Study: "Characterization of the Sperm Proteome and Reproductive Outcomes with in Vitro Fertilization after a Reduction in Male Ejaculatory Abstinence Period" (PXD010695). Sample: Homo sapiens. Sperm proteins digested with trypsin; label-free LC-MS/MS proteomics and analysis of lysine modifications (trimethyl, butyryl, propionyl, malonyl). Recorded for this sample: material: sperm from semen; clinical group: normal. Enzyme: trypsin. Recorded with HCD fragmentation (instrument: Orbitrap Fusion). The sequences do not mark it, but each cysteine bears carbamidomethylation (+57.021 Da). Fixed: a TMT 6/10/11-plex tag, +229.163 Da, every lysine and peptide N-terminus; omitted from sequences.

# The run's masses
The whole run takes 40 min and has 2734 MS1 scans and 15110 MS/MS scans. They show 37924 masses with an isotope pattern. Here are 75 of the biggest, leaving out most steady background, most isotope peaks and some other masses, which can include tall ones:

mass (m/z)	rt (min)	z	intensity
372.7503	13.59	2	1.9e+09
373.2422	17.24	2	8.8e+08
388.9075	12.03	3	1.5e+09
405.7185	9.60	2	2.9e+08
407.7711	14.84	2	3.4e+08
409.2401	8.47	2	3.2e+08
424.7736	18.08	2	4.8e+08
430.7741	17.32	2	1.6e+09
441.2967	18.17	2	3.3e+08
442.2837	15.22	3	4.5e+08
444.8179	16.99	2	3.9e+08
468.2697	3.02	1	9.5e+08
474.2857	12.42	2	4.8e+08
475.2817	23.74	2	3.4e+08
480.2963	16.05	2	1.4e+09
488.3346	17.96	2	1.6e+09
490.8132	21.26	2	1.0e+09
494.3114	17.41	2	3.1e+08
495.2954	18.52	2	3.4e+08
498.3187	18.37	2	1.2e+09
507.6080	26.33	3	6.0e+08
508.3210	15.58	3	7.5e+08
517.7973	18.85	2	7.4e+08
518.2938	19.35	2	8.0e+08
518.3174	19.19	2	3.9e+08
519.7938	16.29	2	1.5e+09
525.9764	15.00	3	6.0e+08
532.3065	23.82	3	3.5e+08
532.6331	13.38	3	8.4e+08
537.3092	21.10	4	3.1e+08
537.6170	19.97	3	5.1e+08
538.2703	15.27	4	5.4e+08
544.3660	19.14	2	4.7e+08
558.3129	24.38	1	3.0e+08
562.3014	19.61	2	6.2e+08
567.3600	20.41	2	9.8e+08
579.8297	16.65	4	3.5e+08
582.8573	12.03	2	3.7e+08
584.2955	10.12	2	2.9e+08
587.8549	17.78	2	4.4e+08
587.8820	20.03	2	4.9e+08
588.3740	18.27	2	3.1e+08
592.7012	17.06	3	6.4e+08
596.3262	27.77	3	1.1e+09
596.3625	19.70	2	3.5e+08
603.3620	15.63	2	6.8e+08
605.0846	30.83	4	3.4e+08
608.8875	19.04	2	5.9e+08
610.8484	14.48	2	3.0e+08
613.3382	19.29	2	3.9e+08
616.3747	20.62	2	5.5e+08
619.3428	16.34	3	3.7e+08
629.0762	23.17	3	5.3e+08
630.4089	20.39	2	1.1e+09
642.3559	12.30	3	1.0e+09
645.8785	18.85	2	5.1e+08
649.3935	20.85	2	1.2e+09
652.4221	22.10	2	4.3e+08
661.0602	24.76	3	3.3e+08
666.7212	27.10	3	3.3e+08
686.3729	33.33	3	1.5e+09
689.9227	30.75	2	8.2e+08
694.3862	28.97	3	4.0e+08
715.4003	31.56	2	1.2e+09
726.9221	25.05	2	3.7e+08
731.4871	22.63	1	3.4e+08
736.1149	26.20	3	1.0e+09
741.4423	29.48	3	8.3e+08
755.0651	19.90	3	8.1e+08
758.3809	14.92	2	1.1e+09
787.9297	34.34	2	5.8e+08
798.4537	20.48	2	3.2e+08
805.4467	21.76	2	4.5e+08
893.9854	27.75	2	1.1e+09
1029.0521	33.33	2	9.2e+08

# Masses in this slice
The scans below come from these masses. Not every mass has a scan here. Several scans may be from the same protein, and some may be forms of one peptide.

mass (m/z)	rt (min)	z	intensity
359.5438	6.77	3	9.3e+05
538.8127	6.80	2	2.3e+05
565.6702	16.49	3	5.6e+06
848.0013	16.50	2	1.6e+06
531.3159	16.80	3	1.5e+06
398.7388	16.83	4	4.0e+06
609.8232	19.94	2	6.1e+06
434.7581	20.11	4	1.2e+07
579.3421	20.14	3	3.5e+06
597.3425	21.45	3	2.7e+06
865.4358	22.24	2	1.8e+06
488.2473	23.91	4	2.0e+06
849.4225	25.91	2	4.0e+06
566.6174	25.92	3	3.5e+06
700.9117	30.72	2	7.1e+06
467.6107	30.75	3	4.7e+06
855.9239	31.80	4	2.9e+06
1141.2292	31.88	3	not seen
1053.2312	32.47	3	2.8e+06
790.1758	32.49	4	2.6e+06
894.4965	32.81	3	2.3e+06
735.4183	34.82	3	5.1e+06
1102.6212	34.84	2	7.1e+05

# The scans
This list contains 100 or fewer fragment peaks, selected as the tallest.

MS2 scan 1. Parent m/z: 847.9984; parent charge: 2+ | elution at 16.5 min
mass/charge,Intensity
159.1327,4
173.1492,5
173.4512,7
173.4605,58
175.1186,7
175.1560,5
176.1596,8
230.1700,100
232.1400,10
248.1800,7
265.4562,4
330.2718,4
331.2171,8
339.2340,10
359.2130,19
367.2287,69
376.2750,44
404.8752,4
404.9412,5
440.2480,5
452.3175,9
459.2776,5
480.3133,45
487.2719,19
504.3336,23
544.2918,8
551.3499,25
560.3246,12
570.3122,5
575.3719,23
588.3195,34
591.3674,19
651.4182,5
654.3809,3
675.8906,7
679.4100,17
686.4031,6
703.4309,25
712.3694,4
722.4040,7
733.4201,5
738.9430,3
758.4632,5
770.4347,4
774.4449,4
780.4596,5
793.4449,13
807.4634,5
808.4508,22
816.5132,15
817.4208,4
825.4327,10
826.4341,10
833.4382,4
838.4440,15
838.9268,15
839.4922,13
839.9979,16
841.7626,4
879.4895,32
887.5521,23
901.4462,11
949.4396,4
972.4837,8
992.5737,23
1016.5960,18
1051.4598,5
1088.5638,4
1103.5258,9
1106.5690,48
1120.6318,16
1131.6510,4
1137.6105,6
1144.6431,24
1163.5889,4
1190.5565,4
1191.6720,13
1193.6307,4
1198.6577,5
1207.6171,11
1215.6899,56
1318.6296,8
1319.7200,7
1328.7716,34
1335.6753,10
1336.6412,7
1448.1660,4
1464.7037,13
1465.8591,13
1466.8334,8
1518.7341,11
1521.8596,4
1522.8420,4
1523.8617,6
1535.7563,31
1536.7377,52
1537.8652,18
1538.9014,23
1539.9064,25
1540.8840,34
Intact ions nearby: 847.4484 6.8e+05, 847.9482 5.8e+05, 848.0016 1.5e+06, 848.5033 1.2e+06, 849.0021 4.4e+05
Annotated peaks: y1 +K at 376.2750; y2 +Q at 504.3336; y3 +A at 575.3719; y4 +Q at 703.4309; y5 +I at 816.5132; y6 +A at 887.5521; y7 +E at 1016.5960; y8 +Q at 1144.6431; y9 +A at 1215.6899; y10 +I at 1328.7716; b1 +H at 367.2287; b2 +I at 480.3133; b3 +A at 551.3499; b4 +Q at 679.4100; b5 +E at 808.4508; b6 +A at 879.4895; b6++ at 440.2480; b7 +I at 992.5737; b8 +Q at 1120.6318; b9 +A at 1191.6720; b10 +Q at 1319.7200; y4-NH3 at 686.4031; y9-NH3 at 1198.6577; a1 at 339.2340; a2 at 452.3175; a4 at 651.4182; a5 at 780.4596; precursor-NH3++ at 839.4922; whole tag at 230.1700; precursor-NH3++ iso1 at 839.9979
Putative IDs:
#1 HIAQEAIQAQK [99%]
Probably mixed in: EQTPSEAMSQK/2 at m/z 847.45, with b2 at 487.2719; b3 at 588.3195; y3 at 591.3674; y4 at 722.4040; y5 at 793.4449; b6 at 901.4462; b7 at 972.4837; b8 at 1103.5258; y8 at 1106.5690; b9 at 1190.5565; y9 at 1207.6171; y10 at 1335.6753

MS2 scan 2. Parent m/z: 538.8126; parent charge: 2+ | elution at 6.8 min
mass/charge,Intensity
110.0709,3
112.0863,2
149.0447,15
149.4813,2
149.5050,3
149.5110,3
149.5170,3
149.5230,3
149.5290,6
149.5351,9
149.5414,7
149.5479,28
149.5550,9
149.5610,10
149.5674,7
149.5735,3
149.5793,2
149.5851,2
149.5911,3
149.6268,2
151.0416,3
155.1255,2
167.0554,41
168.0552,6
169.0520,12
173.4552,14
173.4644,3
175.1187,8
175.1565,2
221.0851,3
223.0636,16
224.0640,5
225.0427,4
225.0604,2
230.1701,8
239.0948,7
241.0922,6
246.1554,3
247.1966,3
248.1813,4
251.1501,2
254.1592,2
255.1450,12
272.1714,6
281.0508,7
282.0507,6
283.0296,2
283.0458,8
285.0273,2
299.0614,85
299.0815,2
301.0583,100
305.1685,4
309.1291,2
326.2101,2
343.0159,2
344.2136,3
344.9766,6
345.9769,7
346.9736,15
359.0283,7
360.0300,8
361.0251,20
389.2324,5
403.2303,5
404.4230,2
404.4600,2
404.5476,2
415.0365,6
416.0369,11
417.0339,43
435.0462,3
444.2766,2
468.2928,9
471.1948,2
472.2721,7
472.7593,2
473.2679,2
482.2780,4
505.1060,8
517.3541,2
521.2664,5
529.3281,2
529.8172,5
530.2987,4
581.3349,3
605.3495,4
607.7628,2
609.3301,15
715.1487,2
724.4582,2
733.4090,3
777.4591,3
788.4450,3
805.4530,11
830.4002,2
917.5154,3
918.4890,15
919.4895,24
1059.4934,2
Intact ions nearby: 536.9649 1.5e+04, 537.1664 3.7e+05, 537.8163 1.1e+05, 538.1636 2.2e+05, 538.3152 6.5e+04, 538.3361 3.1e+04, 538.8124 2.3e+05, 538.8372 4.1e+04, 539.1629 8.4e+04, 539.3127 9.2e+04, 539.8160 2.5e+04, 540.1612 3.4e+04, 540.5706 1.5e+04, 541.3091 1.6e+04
Annotated peaks: y1 +R at 175.1187; y2 +P at 272.1714; y4 +PV at 468.2928; y5 +H at 605.3495; y6 +Q at 733.4090; b1 +N at 344.2136; b2 +Q at 472.2721; b3 +H at 609.3301; b5 +PV at 805.4530; b5++ at 403.2303; y2-H2O at 254.1592; y2-NH3 at 255.1450; a2 at 444.2766; a3 at 581.3349; a5 at 777.4591; precursor-NH3++ at 530.2987; imm. H at 110.0709; imm. R-NH3 at 112.0863; whole tag at 230.1701
Putative IDs:
#1 NQHPVPR [90%]

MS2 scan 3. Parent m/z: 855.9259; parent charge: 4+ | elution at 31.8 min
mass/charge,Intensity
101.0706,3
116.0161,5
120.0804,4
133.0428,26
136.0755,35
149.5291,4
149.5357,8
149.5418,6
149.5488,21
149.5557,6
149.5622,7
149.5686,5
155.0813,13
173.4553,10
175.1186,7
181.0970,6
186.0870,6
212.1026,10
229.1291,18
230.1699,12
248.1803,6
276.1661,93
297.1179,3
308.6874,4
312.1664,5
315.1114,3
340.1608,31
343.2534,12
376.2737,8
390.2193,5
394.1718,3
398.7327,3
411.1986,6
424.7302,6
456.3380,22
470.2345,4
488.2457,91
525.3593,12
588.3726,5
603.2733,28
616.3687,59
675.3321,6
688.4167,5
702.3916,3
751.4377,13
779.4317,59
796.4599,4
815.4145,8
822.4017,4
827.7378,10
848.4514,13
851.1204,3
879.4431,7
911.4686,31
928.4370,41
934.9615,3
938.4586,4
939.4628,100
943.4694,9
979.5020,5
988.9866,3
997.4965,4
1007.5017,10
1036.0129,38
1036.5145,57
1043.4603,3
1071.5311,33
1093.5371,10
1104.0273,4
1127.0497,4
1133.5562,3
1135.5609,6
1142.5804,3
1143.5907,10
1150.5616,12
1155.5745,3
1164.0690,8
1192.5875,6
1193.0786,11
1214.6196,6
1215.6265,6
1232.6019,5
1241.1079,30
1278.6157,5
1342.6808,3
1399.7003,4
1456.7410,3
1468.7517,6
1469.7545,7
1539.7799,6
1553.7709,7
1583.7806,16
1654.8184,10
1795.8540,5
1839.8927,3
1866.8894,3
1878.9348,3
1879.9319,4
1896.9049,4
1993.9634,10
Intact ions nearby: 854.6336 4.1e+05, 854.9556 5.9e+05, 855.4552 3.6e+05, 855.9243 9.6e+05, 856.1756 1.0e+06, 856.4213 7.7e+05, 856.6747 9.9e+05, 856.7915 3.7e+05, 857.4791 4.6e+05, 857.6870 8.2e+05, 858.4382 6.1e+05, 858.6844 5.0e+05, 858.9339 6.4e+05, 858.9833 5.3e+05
Annotated peaks: y1 +R at 175.1186; y2 +T at 276.1661; y4 +PD at 488.2457; y5 +D at 603.2733; y8 +PLD at 928.4370; y9 +D at 1043.4603; y14++ at 815.4145; y15++ +Q at 879.4431; y16++ +Q at 943.4694; y18++ +GA at 1007.5017; y19++ +G at 1036.0129; y20++ +A at 1071.5311; y21++ +Q at 1135.5609; y22++ +G at 1164.0690; y23++ +G at 1192.5875; y24++ +P at 1241.1079; y24+++ at 827.7378; b1 +L at 343.2534; b2 +L at 456.3380; b3 +C at 616.3687; b4 +Y at 779.4317; b5 +C at 939.4628; b6 +P at 1036.5145; b7 +G at 1093.5371; b8 +G at 1150.5616; b9 +Q at 1278.6157; y4-H2O at 470.2345; y16-NH3++ at 934.9615; y21-NH3++ at 1127.0497; y24-NH3++ at 1232.6019; b23-H2O++ at 1342.6808; a3 at 588.3726; a4 at 751.4377; a5 at 911.4686; PG internal at 155.0813; GQ internal at 186.0870; PGG internal at 212.1026; CPG internal at 315.1114; PGGQ internal at 340.1608; PGGQA internal at 411.1986; imm. Q at 101.0706; imm. F at 120.0804; imm. C(cam) at 133.0428; imm. Y at 136.0755; whole tag at 230.1699
Putative IDs:
#1 LLCYCPGGQAGGAQQGFLLRDPLDDPDTR via the M+1 peak [99%]

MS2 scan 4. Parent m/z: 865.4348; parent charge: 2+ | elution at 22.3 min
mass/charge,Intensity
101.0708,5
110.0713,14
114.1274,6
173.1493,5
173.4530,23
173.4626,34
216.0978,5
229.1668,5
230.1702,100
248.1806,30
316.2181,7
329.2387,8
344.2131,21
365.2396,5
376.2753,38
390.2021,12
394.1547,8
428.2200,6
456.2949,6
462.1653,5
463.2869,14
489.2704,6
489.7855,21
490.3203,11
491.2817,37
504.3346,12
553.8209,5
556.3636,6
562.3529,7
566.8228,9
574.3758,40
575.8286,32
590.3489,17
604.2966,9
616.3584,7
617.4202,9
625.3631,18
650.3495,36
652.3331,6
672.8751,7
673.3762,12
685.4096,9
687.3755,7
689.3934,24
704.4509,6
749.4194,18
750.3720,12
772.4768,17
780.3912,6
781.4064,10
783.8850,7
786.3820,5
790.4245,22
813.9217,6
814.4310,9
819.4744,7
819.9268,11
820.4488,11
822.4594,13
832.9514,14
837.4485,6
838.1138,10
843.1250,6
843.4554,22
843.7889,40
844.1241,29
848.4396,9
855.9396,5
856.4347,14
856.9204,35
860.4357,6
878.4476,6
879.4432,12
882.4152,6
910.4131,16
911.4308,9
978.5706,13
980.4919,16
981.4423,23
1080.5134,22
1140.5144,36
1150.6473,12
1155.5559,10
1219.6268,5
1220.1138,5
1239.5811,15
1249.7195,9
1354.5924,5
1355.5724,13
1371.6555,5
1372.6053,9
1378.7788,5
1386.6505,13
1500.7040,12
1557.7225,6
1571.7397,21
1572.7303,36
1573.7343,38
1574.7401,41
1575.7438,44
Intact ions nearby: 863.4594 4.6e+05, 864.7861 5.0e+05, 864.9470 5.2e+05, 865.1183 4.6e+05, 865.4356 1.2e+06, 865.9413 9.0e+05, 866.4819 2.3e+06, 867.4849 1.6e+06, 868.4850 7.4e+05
Annotated peaks: y1 +K at 376.2753; y2 +N at 490.3203; y3 +C at 650.3495; y4 +V at 749.4194; y5 +A at 820.4488; y6 +C at 980.4919; y7 +C at 1140.5144; y8 +V at 1239.5811; y9 +F at 1386.6505; b1 +N at 344.2131; b2 +F at 491.2817; b3 +V at 590.3489; b4 +C at 750.3720; b5 +C at 910.4131; b6 +A at 981.4423; b7 +V at 1080.5134; b9 +CN at 1354.5924; a1 at 316.2181; a2 at 463.2869; a3 at 562.3529; a5 at 882.4152; precursor-H2O++ at 856.4347; precursor-NH3++ at 856.9204; whole tag at 230.1702
Putative IDs:
#1 NFVCCAVCNK [99%]

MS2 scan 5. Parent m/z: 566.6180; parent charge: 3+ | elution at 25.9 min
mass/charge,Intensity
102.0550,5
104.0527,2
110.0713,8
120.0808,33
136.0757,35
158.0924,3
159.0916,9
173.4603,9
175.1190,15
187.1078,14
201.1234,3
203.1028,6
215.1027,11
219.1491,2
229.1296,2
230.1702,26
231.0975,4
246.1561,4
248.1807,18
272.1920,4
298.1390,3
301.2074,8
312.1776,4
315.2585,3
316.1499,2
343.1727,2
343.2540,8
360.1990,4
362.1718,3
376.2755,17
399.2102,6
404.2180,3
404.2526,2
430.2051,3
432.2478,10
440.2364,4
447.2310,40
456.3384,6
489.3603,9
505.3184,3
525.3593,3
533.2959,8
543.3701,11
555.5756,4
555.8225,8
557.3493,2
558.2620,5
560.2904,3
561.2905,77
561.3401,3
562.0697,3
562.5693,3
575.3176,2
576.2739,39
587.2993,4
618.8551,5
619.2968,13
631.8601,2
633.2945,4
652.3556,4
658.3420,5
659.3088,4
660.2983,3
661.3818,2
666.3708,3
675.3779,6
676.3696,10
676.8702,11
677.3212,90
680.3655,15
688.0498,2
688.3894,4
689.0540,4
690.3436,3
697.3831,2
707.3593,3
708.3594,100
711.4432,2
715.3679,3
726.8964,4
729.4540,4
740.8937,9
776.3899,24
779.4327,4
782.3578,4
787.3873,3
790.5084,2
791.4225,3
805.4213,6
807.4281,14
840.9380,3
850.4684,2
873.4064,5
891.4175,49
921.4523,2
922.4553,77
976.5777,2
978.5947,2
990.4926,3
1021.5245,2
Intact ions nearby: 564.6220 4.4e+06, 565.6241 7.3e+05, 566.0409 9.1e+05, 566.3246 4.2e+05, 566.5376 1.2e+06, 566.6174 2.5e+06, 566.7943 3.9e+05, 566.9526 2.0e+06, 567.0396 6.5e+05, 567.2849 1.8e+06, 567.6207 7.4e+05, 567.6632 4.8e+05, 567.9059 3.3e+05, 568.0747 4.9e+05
Annotated peaks: y1 +R at 175.1190; y2 +A at 246.1561; y3 +N at 360.1990; y4 +S at 447.2310; y5 +E at 576.2739; y6 +T at 677.3212; y7 +V at 776.3899; y8 +D at 891.4175; y9 +V at 990.4926; b1 +A at 301.2074; b2 +M at 432.2478; b3 +E at 561.2905; b4 +F at 708.3594; b5 +V at 807.4281; b6 +D at 922.4553; b7 +V at 1021.5245; y1-NH3 at 158.0924; y2-NH3 at 229.1296; y3-NH3 at 343.1727; y4-NH3 at 430.2051; y5-H2O at 558.2620; y6-H2O at 659.3088; y6-NH3 at 660.2983; y8-H2O at 873.4064; b4-H2O at 690.3436; a2 at 404.2526; a3 at 533.2959; a4 at 680.3655; a5 at 779.4327; VD-CO internal at 187.1078; VT internal at 201.1234; TE-CO internal at 203.1028; VD internal at 215.1027; TE internal at 231.0975; DVT-H2O internal at 298.1390; DVT internal at 316.1499; FVD internal at 362.1718; imm. E at 102.0550; imm. M at 104.0527; imm. F at 120.0808; whole tag at 230.1702
Putative IDs:
#1 AMEFVDVTESNAR [99%]

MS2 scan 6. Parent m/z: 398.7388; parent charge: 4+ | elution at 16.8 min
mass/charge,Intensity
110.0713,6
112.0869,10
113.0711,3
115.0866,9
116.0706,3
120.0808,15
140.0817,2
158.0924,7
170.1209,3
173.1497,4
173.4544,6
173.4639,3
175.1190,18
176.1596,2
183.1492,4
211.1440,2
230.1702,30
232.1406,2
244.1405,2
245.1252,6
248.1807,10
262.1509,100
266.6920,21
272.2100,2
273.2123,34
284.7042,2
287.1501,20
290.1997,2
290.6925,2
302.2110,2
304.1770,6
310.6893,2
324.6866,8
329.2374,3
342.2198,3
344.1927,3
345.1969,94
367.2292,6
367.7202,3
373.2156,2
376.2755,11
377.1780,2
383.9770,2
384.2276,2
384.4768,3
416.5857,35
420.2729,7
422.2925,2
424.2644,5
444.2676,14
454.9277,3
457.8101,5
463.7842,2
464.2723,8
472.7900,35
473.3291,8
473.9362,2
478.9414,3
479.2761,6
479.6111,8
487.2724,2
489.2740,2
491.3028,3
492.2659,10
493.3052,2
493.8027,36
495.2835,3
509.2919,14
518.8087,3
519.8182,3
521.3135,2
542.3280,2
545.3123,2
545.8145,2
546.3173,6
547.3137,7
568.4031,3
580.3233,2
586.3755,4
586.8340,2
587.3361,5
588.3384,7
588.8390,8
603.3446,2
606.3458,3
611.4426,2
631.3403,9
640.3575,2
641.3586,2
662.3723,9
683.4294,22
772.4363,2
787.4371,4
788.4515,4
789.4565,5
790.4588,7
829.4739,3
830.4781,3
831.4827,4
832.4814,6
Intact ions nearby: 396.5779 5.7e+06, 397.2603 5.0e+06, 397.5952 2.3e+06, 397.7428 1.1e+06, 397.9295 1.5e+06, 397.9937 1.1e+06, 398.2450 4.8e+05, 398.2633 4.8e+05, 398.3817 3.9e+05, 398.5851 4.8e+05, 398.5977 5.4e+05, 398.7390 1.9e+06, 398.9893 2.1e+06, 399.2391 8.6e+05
Annotated peaks: y1 +R at 175.1190; y2 +S at 262.1509; y3 +D at 377.1780; y4++ +K at 367.7202; y5++ +L at 424.2644; y6++ +P at 472.7900; y8+++ +FR at 416.5857; b1 +D at 345.1969; b2 +F at 492.2659; b3++ +R at 324.6866; b4++ +P at 373.2156; b7+++ +LKD at 444.2676; y1-NH3 at 158.0924; y2-H2O at 244.1405; y2-NH3 at 245.1252; y6-H2O++ at 463.7842; y7-NH3++ at 542.3280; b3-NH3 at 631.3403; a2 at 464.2723; PL-CO internal at 183.1492; PL internal at 211.1440; FR internal at 304.1770; PLK internal at 568.4031; LKD internal at 586.3755; PLKD internal at 683.4294; imm. R-NH3 at 112.0869; imm. F at 120.0808; whole tag at 230.1702
Putative IDs:
#1 DFRPLKDSR [99%]

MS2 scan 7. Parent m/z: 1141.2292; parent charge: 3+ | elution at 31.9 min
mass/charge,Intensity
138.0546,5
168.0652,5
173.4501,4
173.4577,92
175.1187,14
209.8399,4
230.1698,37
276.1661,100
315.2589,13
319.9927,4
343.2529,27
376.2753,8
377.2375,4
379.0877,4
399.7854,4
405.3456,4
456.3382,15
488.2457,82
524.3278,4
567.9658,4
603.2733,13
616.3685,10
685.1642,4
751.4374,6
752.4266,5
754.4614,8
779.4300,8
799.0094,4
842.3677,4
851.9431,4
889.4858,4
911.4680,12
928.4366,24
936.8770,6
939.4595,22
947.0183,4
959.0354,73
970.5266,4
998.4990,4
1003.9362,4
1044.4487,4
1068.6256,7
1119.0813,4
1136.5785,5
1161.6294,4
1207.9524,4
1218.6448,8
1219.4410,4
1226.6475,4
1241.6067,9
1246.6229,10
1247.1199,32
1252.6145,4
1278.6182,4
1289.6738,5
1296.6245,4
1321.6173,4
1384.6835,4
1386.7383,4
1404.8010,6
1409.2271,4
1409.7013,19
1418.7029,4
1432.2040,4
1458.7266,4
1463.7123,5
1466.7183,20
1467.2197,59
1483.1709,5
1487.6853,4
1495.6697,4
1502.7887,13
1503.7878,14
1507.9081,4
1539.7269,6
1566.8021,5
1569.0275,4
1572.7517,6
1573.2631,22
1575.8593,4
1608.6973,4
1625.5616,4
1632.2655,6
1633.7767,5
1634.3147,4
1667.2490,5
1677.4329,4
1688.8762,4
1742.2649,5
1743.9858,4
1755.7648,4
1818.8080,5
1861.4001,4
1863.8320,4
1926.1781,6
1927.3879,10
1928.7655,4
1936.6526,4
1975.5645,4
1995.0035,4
Annotated peaks: y1 +R at 175.1187; y2 +T at 276.1661; y4 +PD at 488.2457; y5 +D at 603.2733; y8 +PLD at 928.4366; y24++ at 1241.6067; y25++ +C at 1321.6173; y27++ +CY at 1483.1709; y28++ +L at 1539.7269; b1 +L at 343.2529; b2 +L at 456.3382; b3 +C at 616.3685; b4 +Y at 779.4300; b5 +C at 939.4595; b9 at 1278.6182; b12 +AGG at 1463.7123; b21++ at 1247.1199; b24++ +PLD at 1409.7013; b25++ +D at 1467.2197; b27++ +PD at 1573.2631; a1 at 315.2589; a4 at 751.4374; a5 at 911.4680; whole tag at 230.1698
Putative IDs:
#1 LLCYCPGGQAGGAQQ(+0.98)GFLLRDPLDDPDTR via the M+1 peak [30%]
#2 LLCYCPGGQAGGAQ(+0.98)QGFLLRDPLDDPDTR via the M+1 peak [30%]
#3 LLCYCPGGQAGGAQQGFLLRDPLDDPDTR via the M+2 peak [30%]

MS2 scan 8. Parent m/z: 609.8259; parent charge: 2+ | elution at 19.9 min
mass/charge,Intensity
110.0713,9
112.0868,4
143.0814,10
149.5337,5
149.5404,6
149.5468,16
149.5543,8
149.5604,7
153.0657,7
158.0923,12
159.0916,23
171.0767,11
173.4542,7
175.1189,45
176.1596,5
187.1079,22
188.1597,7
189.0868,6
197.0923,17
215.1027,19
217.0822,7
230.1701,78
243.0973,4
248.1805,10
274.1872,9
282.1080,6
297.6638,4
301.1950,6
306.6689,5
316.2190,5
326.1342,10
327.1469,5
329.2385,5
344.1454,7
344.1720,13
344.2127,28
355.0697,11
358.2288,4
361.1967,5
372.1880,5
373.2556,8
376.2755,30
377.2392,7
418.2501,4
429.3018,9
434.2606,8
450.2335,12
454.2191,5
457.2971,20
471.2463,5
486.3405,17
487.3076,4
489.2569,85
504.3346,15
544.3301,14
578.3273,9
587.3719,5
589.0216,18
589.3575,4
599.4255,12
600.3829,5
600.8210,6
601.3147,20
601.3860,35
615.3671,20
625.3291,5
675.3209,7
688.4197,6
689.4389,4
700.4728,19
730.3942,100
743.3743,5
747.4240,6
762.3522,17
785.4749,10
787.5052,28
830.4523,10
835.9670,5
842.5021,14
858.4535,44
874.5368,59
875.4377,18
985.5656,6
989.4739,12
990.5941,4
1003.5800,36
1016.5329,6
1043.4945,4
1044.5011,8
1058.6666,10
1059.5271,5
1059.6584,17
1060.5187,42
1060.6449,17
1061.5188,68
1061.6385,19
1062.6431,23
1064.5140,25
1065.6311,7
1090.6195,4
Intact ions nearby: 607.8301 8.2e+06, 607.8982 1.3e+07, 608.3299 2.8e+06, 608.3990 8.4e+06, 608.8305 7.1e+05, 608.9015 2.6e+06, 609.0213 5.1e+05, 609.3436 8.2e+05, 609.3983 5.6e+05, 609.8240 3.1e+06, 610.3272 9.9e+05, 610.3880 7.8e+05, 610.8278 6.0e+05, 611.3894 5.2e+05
Annotated peaks: y1 +R at 175.1189; y2 +W at 361.1967; y3 +Q at 489.2569; y5 +AD at 675.3209; y6 +S at 762.3522; y7 +L at 875.4377; b1 +N at 344.2127; b2 +L at 457.2971; b3 +S at 544.3301; b4 +A at 615.3671; b5 +D at 730.3942; b6 +Q at 858.4535; y1-NH3 at 158.0923; y2-NH3 at 344.1720; y3-H2O at 471.2463; a1 at 316.2190; a2 at 429.3018; a4 at 587.3719; a6 at 830.4523; precursor-H2O++ at 600.8210; precursor-NH3++ at 601.3147; imm. R-NH3 at 112.0868; imm. W at 159.0916; whole tag at 230.1701
Putative IDs:
#1 NLSADQWR [99%]

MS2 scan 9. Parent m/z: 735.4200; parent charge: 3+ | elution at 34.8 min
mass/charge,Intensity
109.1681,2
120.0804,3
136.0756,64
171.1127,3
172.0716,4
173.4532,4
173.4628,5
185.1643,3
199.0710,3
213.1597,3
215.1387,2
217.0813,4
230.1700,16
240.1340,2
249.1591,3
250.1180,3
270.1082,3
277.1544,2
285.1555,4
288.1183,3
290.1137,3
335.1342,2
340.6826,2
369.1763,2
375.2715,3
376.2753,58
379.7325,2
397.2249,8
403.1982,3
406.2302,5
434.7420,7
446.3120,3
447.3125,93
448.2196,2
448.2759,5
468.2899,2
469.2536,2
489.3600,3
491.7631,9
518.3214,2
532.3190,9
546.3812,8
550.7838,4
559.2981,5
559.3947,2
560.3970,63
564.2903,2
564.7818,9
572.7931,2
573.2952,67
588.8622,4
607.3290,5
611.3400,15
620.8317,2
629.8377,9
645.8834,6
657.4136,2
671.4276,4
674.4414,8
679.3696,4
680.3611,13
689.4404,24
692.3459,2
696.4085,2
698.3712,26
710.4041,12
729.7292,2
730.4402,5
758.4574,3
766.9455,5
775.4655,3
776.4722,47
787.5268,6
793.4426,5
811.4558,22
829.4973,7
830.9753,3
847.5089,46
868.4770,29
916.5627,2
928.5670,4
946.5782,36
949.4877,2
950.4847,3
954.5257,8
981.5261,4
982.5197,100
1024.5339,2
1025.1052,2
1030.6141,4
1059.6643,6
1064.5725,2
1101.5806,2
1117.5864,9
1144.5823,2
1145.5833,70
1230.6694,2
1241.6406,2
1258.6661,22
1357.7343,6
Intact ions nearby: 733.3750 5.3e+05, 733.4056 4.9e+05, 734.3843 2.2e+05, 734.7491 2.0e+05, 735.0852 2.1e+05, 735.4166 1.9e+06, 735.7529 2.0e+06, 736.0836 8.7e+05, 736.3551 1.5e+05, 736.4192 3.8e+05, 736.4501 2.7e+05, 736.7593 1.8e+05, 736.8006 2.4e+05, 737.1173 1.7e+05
Annotated peaks: y1 +K at 376.2753; y2 +A at 447.3125; y3 +I at 560.3970; y4 +E at 689.4404; y5 +S at 776.4722; y6 +A at 847.5089; y7 +V at 946.5782; y8 +I at 1059.6643; b2 +AF at 448.2759; b3 +Y at 611.3400; b4 +S at 698.3712; b5 +L at 811.4558; b6 +G at 868.4770; b7 +N at 982.5197; b8 +Y at 1145.5833; b9 +I at 1258.6661; b10 +V at 1357.7343; y4-H2O at 671.4276; y5-H2O at 758.4574; y5-H2O++ at 379.7325; y6-H2O at 829.4973; y7-H2O at 928.5670; b4-H2O at 680.3611; b5-H2O at 793.4426; b9-NH3 at 1241.6406; a7 at 954.5257; a8 at 1117.5864; a9 at 1230.6694; LG internal at 171.1127; GN internal at 172.0716; IV-CO internal at 185.1643; SE-H2O internal at 199.0710; IV internal at 213.1597; SE internal at 217.0813; YI-CO internal at 249.1591; ASE-H2O internal at 270.1082; YI internal at 277.1544; LGN internal at 285.1555; ASE internal at 288.1183; GNY internal at 335.1342; LGNY internal at 448.2196; imm. F at 120.0804; imm. Y at 136.0756; whole tag at 230.1700
Putative IDs:
#1 AFYSLGNYIVASEIAK [99%]
Probably mixed in: KGGSFQLNELQGLK/3 at m/z 736.11, with y2 at 489.3600; y3 at 546.3812; y4 at 674.4414; y5 at 787.5268; y6 at 916.5627; y7 at 1030.6141

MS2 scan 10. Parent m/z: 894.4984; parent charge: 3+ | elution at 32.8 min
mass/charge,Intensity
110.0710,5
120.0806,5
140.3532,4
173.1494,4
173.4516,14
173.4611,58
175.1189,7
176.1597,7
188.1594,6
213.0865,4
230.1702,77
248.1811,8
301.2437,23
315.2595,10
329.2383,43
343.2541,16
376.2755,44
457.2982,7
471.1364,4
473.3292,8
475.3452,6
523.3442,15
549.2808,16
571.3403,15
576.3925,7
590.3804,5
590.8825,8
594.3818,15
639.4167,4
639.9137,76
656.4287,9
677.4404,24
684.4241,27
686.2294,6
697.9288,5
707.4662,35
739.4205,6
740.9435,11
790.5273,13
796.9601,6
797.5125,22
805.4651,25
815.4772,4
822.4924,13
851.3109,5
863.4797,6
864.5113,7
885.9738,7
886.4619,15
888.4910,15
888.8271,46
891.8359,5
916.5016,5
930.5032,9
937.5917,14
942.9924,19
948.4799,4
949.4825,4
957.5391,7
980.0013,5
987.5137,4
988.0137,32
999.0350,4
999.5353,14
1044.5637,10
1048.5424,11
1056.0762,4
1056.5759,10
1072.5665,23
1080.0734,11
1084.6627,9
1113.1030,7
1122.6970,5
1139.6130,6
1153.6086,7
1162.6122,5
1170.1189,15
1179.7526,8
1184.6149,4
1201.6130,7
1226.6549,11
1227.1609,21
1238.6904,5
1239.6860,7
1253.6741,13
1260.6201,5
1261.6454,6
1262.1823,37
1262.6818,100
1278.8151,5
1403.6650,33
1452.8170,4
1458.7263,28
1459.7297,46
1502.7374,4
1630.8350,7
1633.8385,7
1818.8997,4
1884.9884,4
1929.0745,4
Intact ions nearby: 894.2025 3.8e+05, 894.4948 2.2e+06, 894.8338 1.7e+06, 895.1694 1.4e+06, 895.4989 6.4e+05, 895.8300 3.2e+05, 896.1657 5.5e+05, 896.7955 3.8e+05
Annotated peaks: y1 +K at 376.2755; y2 +F at 523.3442; y3 +A at 594.3818; y4 +L at 707.4662; y5 +D at 822.4924; y6 +K at 1179.7526; y6++ at 590.3804; y7 +V at 1278.8151; y7++ at 639.9137; y9++ +SD at 740.9435; y10++ +E at 805.4651; y12 +CD at 1884.9884; y12++ at 942.9924; y13++ +I at 999.5353; y14++ +L at 1056.0762; y15++ +N at 1113.1030; y16++ +N at 1170.1189; b1 +L at 343.2541; b2 +N at 457.2982; b3 +N at 571.3403; b4 +L at 684.4241; b5 +I at 797.5125; b6 +C at 957.5391; b7 +D at 1072.5665; b8 +E at 1201.6130; b10 +SD at 1403.6650; b11 +V at 1502.7374; b12++ +K at 930.5032; b13++ +D at 988.0137; b14++ +L at 1044.5637; b15++ +A at 1080.0734; b16++ +F at 1153.6086; a1 at 315.2595; a4 at 656.4287; precursor-H2O+++ at 888.4910; precursor-NH3+++ at 888.8271; imm. F at 120.0806; whole tag at 230.1702
Putative IDs:
#1 LNNLICDESDVKDLAFK [99%]
Probably mixed in: VPTPDVSVVDLTCR/2 at m/z 893.98, with y1 at 175.1189; y4 at 549.2808; b5 at 739.4205; y8 at 949.4825; y9 at 1048.5424; b10 at 1238.6904; y11 at 1260.6201; b12 at 1452.8170; y13 at 1458.7263

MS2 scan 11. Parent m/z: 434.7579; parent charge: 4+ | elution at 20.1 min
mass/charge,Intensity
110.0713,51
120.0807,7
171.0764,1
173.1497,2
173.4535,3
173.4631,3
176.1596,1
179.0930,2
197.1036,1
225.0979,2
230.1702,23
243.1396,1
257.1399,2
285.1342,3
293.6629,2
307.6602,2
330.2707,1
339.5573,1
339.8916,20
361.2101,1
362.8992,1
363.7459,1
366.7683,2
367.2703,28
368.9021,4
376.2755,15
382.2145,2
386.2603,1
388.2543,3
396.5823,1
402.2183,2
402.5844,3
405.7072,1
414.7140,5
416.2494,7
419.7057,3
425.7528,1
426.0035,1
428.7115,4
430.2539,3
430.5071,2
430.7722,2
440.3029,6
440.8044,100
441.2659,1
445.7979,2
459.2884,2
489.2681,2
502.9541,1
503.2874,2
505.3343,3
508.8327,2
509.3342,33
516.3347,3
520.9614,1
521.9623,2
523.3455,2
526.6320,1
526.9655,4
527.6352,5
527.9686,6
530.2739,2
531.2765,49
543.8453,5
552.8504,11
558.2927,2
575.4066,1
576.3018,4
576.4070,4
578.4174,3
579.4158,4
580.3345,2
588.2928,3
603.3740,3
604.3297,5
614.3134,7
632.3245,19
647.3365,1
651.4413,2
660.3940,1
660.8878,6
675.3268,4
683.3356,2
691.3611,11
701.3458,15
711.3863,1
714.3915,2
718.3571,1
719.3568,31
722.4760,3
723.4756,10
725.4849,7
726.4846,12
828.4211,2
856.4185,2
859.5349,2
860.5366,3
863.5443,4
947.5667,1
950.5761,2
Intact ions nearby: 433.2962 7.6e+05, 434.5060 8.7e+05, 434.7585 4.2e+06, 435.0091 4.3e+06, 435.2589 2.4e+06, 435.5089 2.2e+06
Annotated peaks: y1 +K at 376.2755; y2++ +K at 367.2703; y3++ +F at 440.8044; y4++ +H at 509.3342; y4+++ at 339.8916; y5++ +S at 552.8504; y5+++ at 368.9021; y6++ +T at 603.3740; y6+++ at 402.5844; y7++ +D at 660.8878; b1 +W at 416.2494; b2 +D at 531.2765; b3 +T at 632.3245; b4 +S at 719.3568; b5 +H at 856.4185; b5++ at 428.7115; y5-H2O++ at 543.8453; b3-H2O at 614.3134; b4-H2O at 701.3458; b5-H2O++ at 419.7057; a1 at 388.2543; a3 at 604.3297; a4 at 691.3611; a5 at 828.4211; precursor-H2O++++ at 430.2539; SH-CO internal at 197.1036; SH internal at 225.0979; HF-CO internal at 257.1399; HF internal at 285.1342; FK internal at 505.3343; imm. H at 110.0713; imm. F at 120.0807; whole tag at 230.1702; precursor-H2O++++ iso1 at 430.5071
Putative IDs:
#1 WDTSHFKK [99%]

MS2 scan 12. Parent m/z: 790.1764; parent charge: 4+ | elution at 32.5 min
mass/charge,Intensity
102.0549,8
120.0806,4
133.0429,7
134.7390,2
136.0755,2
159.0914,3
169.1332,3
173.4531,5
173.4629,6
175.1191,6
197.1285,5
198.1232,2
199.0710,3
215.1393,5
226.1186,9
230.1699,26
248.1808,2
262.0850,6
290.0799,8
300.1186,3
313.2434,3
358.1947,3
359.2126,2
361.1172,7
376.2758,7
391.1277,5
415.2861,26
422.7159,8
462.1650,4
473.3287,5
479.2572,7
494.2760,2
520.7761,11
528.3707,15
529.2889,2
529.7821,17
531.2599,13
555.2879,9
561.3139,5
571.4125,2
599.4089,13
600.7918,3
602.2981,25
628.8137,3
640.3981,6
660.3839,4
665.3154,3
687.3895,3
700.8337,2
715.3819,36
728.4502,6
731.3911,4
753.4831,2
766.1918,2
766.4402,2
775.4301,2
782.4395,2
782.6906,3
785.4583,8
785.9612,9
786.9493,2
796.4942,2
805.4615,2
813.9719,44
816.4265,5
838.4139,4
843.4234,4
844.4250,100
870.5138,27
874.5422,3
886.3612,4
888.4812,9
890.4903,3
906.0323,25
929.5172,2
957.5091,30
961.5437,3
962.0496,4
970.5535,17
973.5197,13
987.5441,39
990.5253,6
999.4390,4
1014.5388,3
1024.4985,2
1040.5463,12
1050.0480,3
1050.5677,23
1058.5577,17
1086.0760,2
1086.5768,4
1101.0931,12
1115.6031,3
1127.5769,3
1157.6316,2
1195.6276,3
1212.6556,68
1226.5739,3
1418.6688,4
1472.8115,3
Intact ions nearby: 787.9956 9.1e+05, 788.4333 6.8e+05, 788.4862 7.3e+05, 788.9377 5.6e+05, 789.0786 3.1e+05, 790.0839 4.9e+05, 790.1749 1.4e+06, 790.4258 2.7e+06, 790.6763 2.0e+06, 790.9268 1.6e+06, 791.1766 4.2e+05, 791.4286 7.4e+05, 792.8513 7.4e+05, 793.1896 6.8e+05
Annotated peaks: y1 +R at 175.1191; y4 +TWV at 561.3139; y5 +V at 660.3839; y7 +VM at 890.4903; y8 +P at 987.5441; y8++ at 494.2760; y9 +Q at 1115.6031; y10 +P at 1212.6556; y11++ +K at 785.4583; y12++ +G at 813.9719; y13++ +I at 870.5138; y14++ +A at 906.0323; y15++ +E at 970.5535; y16++ +C at 1050.5677; y17++ +T at 1101.0931; y18++ +L at 1157.6316; b1 +E at 359.2126; b3 +GD at 531.2599; b4 +A at 602.2981; b5 +L at 715.3819; b6 +E at 844.4250; b7 +L at 957.5091; b8 +T at 1058.5577; b11 +CEA at 1418.6688; b14++ +IGK at 973.5197; b16++ +PQ at 1086.0760; y10-NH3 at 1195.6276; y12-NH3++ at 805.4615; y15-H2O++ at 961.5437; b8-H2O at 1040.5463; a5 at 687.3895; a6 at 816.4265; a7 at 929.5172; PV-CO internal at 169.1332; PV internal at 197.1285; PQ-CO internal at 198.1232; LT internal at 215.1393; PQ internal at 226.1186; TC internal at 262.0850; CE internal at 290.0799; CEA internal at 361.1172; TCE internal at 391.1277; GK internal at 415.2861; TCEA internal at 462.1650; IGK internal at 528.3707; AIGK internal at 599.4089; GKPQ internal at 640.3981; imm. E at 102.0549; imm. C(cam) at 133.0429; imm. W at 159.0914; whole tag at 230.1699; y11++ iso1 at 785.9612; y15-H2O++ iso1 at 962.0496; b16++ iso1 at 1086.5768
Putative IDs:
#1 EGDALELTCEAIGKPQPVMVTWVR [99%]

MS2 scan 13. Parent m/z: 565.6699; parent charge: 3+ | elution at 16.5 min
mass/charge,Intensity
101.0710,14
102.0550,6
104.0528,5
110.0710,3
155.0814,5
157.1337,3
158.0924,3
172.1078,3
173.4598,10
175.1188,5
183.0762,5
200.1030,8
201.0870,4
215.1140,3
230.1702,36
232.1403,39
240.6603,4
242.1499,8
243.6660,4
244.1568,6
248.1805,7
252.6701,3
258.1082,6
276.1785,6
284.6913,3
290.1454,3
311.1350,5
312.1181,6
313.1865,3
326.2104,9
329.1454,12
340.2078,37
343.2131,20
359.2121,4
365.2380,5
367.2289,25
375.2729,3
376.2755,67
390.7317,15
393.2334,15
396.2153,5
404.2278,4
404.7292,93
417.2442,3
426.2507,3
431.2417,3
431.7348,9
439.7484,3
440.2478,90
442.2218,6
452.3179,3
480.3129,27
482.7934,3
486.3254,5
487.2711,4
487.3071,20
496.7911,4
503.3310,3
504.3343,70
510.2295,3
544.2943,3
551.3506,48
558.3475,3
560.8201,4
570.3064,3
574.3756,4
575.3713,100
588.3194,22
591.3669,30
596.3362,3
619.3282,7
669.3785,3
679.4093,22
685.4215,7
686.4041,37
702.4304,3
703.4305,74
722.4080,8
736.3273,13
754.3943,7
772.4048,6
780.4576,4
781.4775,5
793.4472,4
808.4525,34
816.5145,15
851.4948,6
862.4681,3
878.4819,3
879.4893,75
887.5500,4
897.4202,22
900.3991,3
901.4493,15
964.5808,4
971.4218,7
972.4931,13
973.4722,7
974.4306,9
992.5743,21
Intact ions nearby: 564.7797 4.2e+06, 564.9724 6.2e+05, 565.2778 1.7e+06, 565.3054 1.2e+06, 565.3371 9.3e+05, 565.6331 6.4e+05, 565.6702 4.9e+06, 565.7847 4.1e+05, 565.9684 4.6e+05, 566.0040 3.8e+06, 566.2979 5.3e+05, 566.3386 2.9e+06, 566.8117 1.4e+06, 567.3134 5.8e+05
Same neutral mass as scan 1, at another charge and at about the same time. Shared peaks include scan 1's b6++, b7, y1, y2, y3, y4, y5 and y6.
Annotated peaks: y1 +K at 376.2755; y2 +Q at 504.3343; y2++ at 252.6701; y3 +A at 575.3713; y4 +Q at 703.4305; y5 +I at 816.5145; y6 +A at 887.5500; b1 +H at 367.2289; b2 +I at 480.3129; b2++ at 240.6603; b3 +A at 551.3506; b3++ at 276.1785; b4 +Q at 679.4093; b4++ at 340.2078; b5 +E at 808.4525; b5++ at 404.7292; b6 +A at 879.4893; b6++ at 440.2478; b7 +I at 992.5743; b7++ at 496.7911; b8++ +Q at 560.8201; b9++ +A at 596.3362; y2-H2O at 486.3254; y2-NH3 at 487.3071; y2-NH3++ at 244.1568; y3-NH3 at 558.3475; y4-H2O at 685.4215; y4-NH3 at 686.4041; b5-NH3++ at 396.2153; b6-NH3 at 862.4681; b6-H2O++ at 431.2417; b6-NH3++ at 431.7348; a2 at 452.3179; a5 at 780.4576; a6 at 851.4948; a7 at 964.5808; AQ-CO internal at 172.1078; EA-H2O internal at 183.0762; AQ internal at 200.1030; EA internal at 201.0870; IQ internal at 242.1499; QE internal at 258.1082; AQE-H2O internal at 311.1350; IAQ internal at 313.1865; AQE internal at 329.1454; imm. Q at 101.0710; imm. E at 102.0550; imm. H at 110.0710; whole tag at 230.1702
Putative IDs:
#1 HIAQEAIQAQK [99%]

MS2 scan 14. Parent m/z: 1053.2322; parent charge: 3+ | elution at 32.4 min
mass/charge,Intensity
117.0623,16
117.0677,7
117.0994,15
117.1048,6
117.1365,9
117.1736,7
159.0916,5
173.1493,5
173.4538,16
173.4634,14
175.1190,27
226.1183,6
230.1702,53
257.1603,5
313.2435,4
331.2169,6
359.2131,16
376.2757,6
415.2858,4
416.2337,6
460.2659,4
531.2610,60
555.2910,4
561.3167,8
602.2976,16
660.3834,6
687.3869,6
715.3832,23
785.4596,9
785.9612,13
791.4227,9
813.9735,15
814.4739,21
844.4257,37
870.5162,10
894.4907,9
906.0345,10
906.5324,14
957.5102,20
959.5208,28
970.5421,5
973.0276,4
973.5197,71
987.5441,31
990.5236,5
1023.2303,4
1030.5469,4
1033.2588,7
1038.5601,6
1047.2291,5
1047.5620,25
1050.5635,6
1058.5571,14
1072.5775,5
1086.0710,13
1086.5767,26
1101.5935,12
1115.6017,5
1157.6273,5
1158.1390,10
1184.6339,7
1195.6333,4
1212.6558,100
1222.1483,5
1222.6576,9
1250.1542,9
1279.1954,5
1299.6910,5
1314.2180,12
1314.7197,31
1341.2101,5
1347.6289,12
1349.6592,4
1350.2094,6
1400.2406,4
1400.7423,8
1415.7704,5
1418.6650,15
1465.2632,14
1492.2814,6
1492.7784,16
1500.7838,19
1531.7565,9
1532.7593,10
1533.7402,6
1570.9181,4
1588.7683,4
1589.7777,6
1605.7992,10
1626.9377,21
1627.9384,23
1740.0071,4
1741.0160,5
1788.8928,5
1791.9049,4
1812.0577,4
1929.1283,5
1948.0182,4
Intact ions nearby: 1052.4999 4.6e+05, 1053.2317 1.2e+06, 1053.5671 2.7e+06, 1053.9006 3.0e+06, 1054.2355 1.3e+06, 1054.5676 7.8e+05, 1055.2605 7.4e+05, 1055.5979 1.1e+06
Same neutral mass as scan 12, in a different charge state and at about the same time. Shared peaks include scan 12's y9, y10, y11++, y12++, y13++, y14++, y16++ and y18++.
Annotated peaks: y1 +R at 175.1190; y3 +WV at 460.2659; y4 +T at 561.3167; y5 +V at 660.3834; y6 +M at 791.4227; y8 +PV at 987.5441; y9 +Q at 1115.6017; y10 +P at 1212.6558; y11++ +K at 785.4596; y12 +G at 1626.9377; y12++ at 813.9735; y13 +I at 1740.0071; y13++ at 870.5162; y14++ +A at 906.0345; y16++ +CE at 1050.5635; y18++ +LT at 1157.6273; y19++ +E at 1222.1483; y21++ +AL at 1314.2180; y23++ +GD at 1400.2406; b1 +E at 359.2131; b2 +G at 416.2337; b3 +D at 531.2610; b4 +A at 602.2976; b5 +L at 715.3832; b6 +E at 844.4257; b7 +L at 957.5102; b8 +T at 1058.5571; b10 +CE at 1347.6289; b11 +A at 1418.6650; b12 +I at 1531.7565; b13 +G at 1588.7683; b14++ +K at 973.5197; b16++ +PQ at 1086.0710; b23++ at 1492.2814; y2-NH3 at 257.1603; y10-NH3 at 1195.6333; b21-NH3++ at 1341.2101; a1 at 331.2169; a5 at 687.3869; precursor-H2O+++ at 1047.2291; precursor-NH3+++ at 1047.5620; PQ internal at 226.1183; GK internal at 415.2858; imm. W at 159.0916; whole tag at 230.1702; y11++ iso1 at 785.9612; y12++ iso1 at 814.4739; y14++ iso1 at 906.5324; b16++ iso1 at 1086.5767; y18++ iso1 at 1158.1390; y19++ iso1 at 1222.6576; y21++ iso1 at 1314.7197; y23++ iso1 at 1400.7423; b23++ iso1 at 1492.7784; b12 iso1 at 1532.7593; b13 iso1 at 1589.7777; y12 iso1 at 1627.9384; y13 iso1 at 1741.0160
Putative IDs:
#1 EGDALELTCEAIGKPQPVMVTWVR [99%]

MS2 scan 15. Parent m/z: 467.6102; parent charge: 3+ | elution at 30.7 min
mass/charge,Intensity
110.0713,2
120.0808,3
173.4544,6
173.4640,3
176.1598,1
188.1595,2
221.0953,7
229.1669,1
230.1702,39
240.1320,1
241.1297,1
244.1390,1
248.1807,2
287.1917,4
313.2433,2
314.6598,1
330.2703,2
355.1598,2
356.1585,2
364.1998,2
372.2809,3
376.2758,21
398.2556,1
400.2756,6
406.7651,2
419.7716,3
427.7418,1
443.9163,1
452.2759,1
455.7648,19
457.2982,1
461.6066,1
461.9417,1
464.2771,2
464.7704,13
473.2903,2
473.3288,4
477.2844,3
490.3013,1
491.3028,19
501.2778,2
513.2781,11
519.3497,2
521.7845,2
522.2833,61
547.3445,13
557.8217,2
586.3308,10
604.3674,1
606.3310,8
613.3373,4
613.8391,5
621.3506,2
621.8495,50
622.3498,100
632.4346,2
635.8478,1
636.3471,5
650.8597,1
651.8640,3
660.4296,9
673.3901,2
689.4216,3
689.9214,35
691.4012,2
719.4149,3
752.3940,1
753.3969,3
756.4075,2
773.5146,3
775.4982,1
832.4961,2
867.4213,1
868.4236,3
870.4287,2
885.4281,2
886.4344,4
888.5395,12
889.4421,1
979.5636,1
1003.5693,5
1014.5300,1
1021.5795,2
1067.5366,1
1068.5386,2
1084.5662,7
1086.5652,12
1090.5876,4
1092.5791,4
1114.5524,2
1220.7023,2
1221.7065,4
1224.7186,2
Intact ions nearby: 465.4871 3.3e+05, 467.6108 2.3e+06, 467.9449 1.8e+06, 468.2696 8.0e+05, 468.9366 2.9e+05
Annotated peaks: y1 +K at 376.2758; y2 +D at 491.3028; y3++ +D(+21.98) at 314.6598; y5++ +II at 427.7418; y6++ +F at 501.2778; y7++ +L at 557.8217; b1 +G at 287.1917; b2 +L at 400.2756; b3 +F at 547.3445; b4 +I at 660.4296; b5 +I at 773.5146; y2-H2O at 473.2903; a2 at 372.2809; a3 at 519.3497; a4 at 632.4346; precursor-H2O+++ at 461.6066; imm. F at 120.0808; whole tag at 230.1702; precursor-H2O+++ iso1 at 461.9417
Putative IDs:
#1 GLFIIDDK with a sodium ion in place of a proton (+21.982 Da) (unlocalised) [90%]

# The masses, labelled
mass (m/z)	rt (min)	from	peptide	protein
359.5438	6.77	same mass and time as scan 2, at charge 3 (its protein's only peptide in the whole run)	NQHPVPR	TACC2 (rests on one peptide)
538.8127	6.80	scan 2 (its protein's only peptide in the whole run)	NQHPVPR	TACC2 (rests on one peptide)
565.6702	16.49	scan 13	HIAQEAIQAQK	C6orf163
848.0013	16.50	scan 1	HIAQEAIQAQK	C6orf163
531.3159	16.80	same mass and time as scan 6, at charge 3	DFRPLKDSR	CADM1
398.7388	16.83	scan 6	DFRPLKDSR	CADM1
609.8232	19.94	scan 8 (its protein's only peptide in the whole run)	NLSADQWR	NCKAP1 (rests on one peptide)
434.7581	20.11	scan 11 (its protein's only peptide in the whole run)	WDTSHFKK	SPMIP6 (or a close relative) (rests on one peptide)
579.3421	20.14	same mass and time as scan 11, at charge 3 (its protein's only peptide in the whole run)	WDTSHFKK	SPMIP6 (or a close relative) (rests on one peptide)
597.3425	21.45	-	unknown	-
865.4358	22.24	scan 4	NFVCCAVCNK	C6orf163
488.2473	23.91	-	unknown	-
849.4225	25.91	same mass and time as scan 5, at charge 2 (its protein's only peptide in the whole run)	AMEFVDVTESNAR	GATD1 (rests on one peptide)
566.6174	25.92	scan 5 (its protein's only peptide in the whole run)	AMEFVDVTESNAR	GATD1 (rests on one peptide)
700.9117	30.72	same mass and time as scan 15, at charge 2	GLFIIDDK plus a sodium ion in place of a proton (+21.982 Da), site not determined	PRDX1 (or a close relative)
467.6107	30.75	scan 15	GLFIIDDK plus a sodium ion in place of a proton (+21.982 Da), site not determined	PRDX1 (or a close relative)
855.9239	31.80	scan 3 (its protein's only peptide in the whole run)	LLCYCPGGQAGGAQQGFLLRDPLDDPDTR via the M+1 peak	CMPK2 (rests on one peptide)
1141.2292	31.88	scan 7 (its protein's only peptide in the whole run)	LLCYCPGGQAGGAQQ(+0.98)GFLLRDPLDDPDTR via the M+1 peak (uncertain)	CMPK2 (rests on one peptide)
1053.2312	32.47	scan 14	EGDALELTCEAIGKPQPVMVTWVR	CADM1
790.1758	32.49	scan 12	EGDALELTCEAIGKPQPVMVTWVR	CADM1
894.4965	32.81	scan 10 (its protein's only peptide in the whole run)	LNNLICDESDVKDLAFK	ELP4 (rests on one peptide)
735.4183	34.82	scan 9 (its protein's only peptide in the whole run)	AFYSLGNYIVASEIAK	CMPK2 (rests on one peptide)
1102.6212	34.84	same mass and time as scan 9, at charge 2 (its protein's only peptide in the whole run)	AFYSLGNYIVASEIAK	CMPK2 (rests on one peptide)

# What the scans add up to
- Scans 1, 4 and 13: 2 peptides of Uncharacterized protein C6orf163 (C6orf163, Q5TEZ5). These scans cover residues 9-18 and 174-184 of its 329 residues.
- Scans 3, 7 and 9: 2 peptides of UMP-CMP kinase 2, mitochondrial (CMPK2, Q5EBM0). These scans cover residues 115-143 and 305-320 of its 449 residues.
- Scans 6, 12 and 14: 2 peptides of Cell adhesion molecule 1 (CADM1, Q9BY67). These scans cover residues 88-96 and 259-282 of its 442 residues.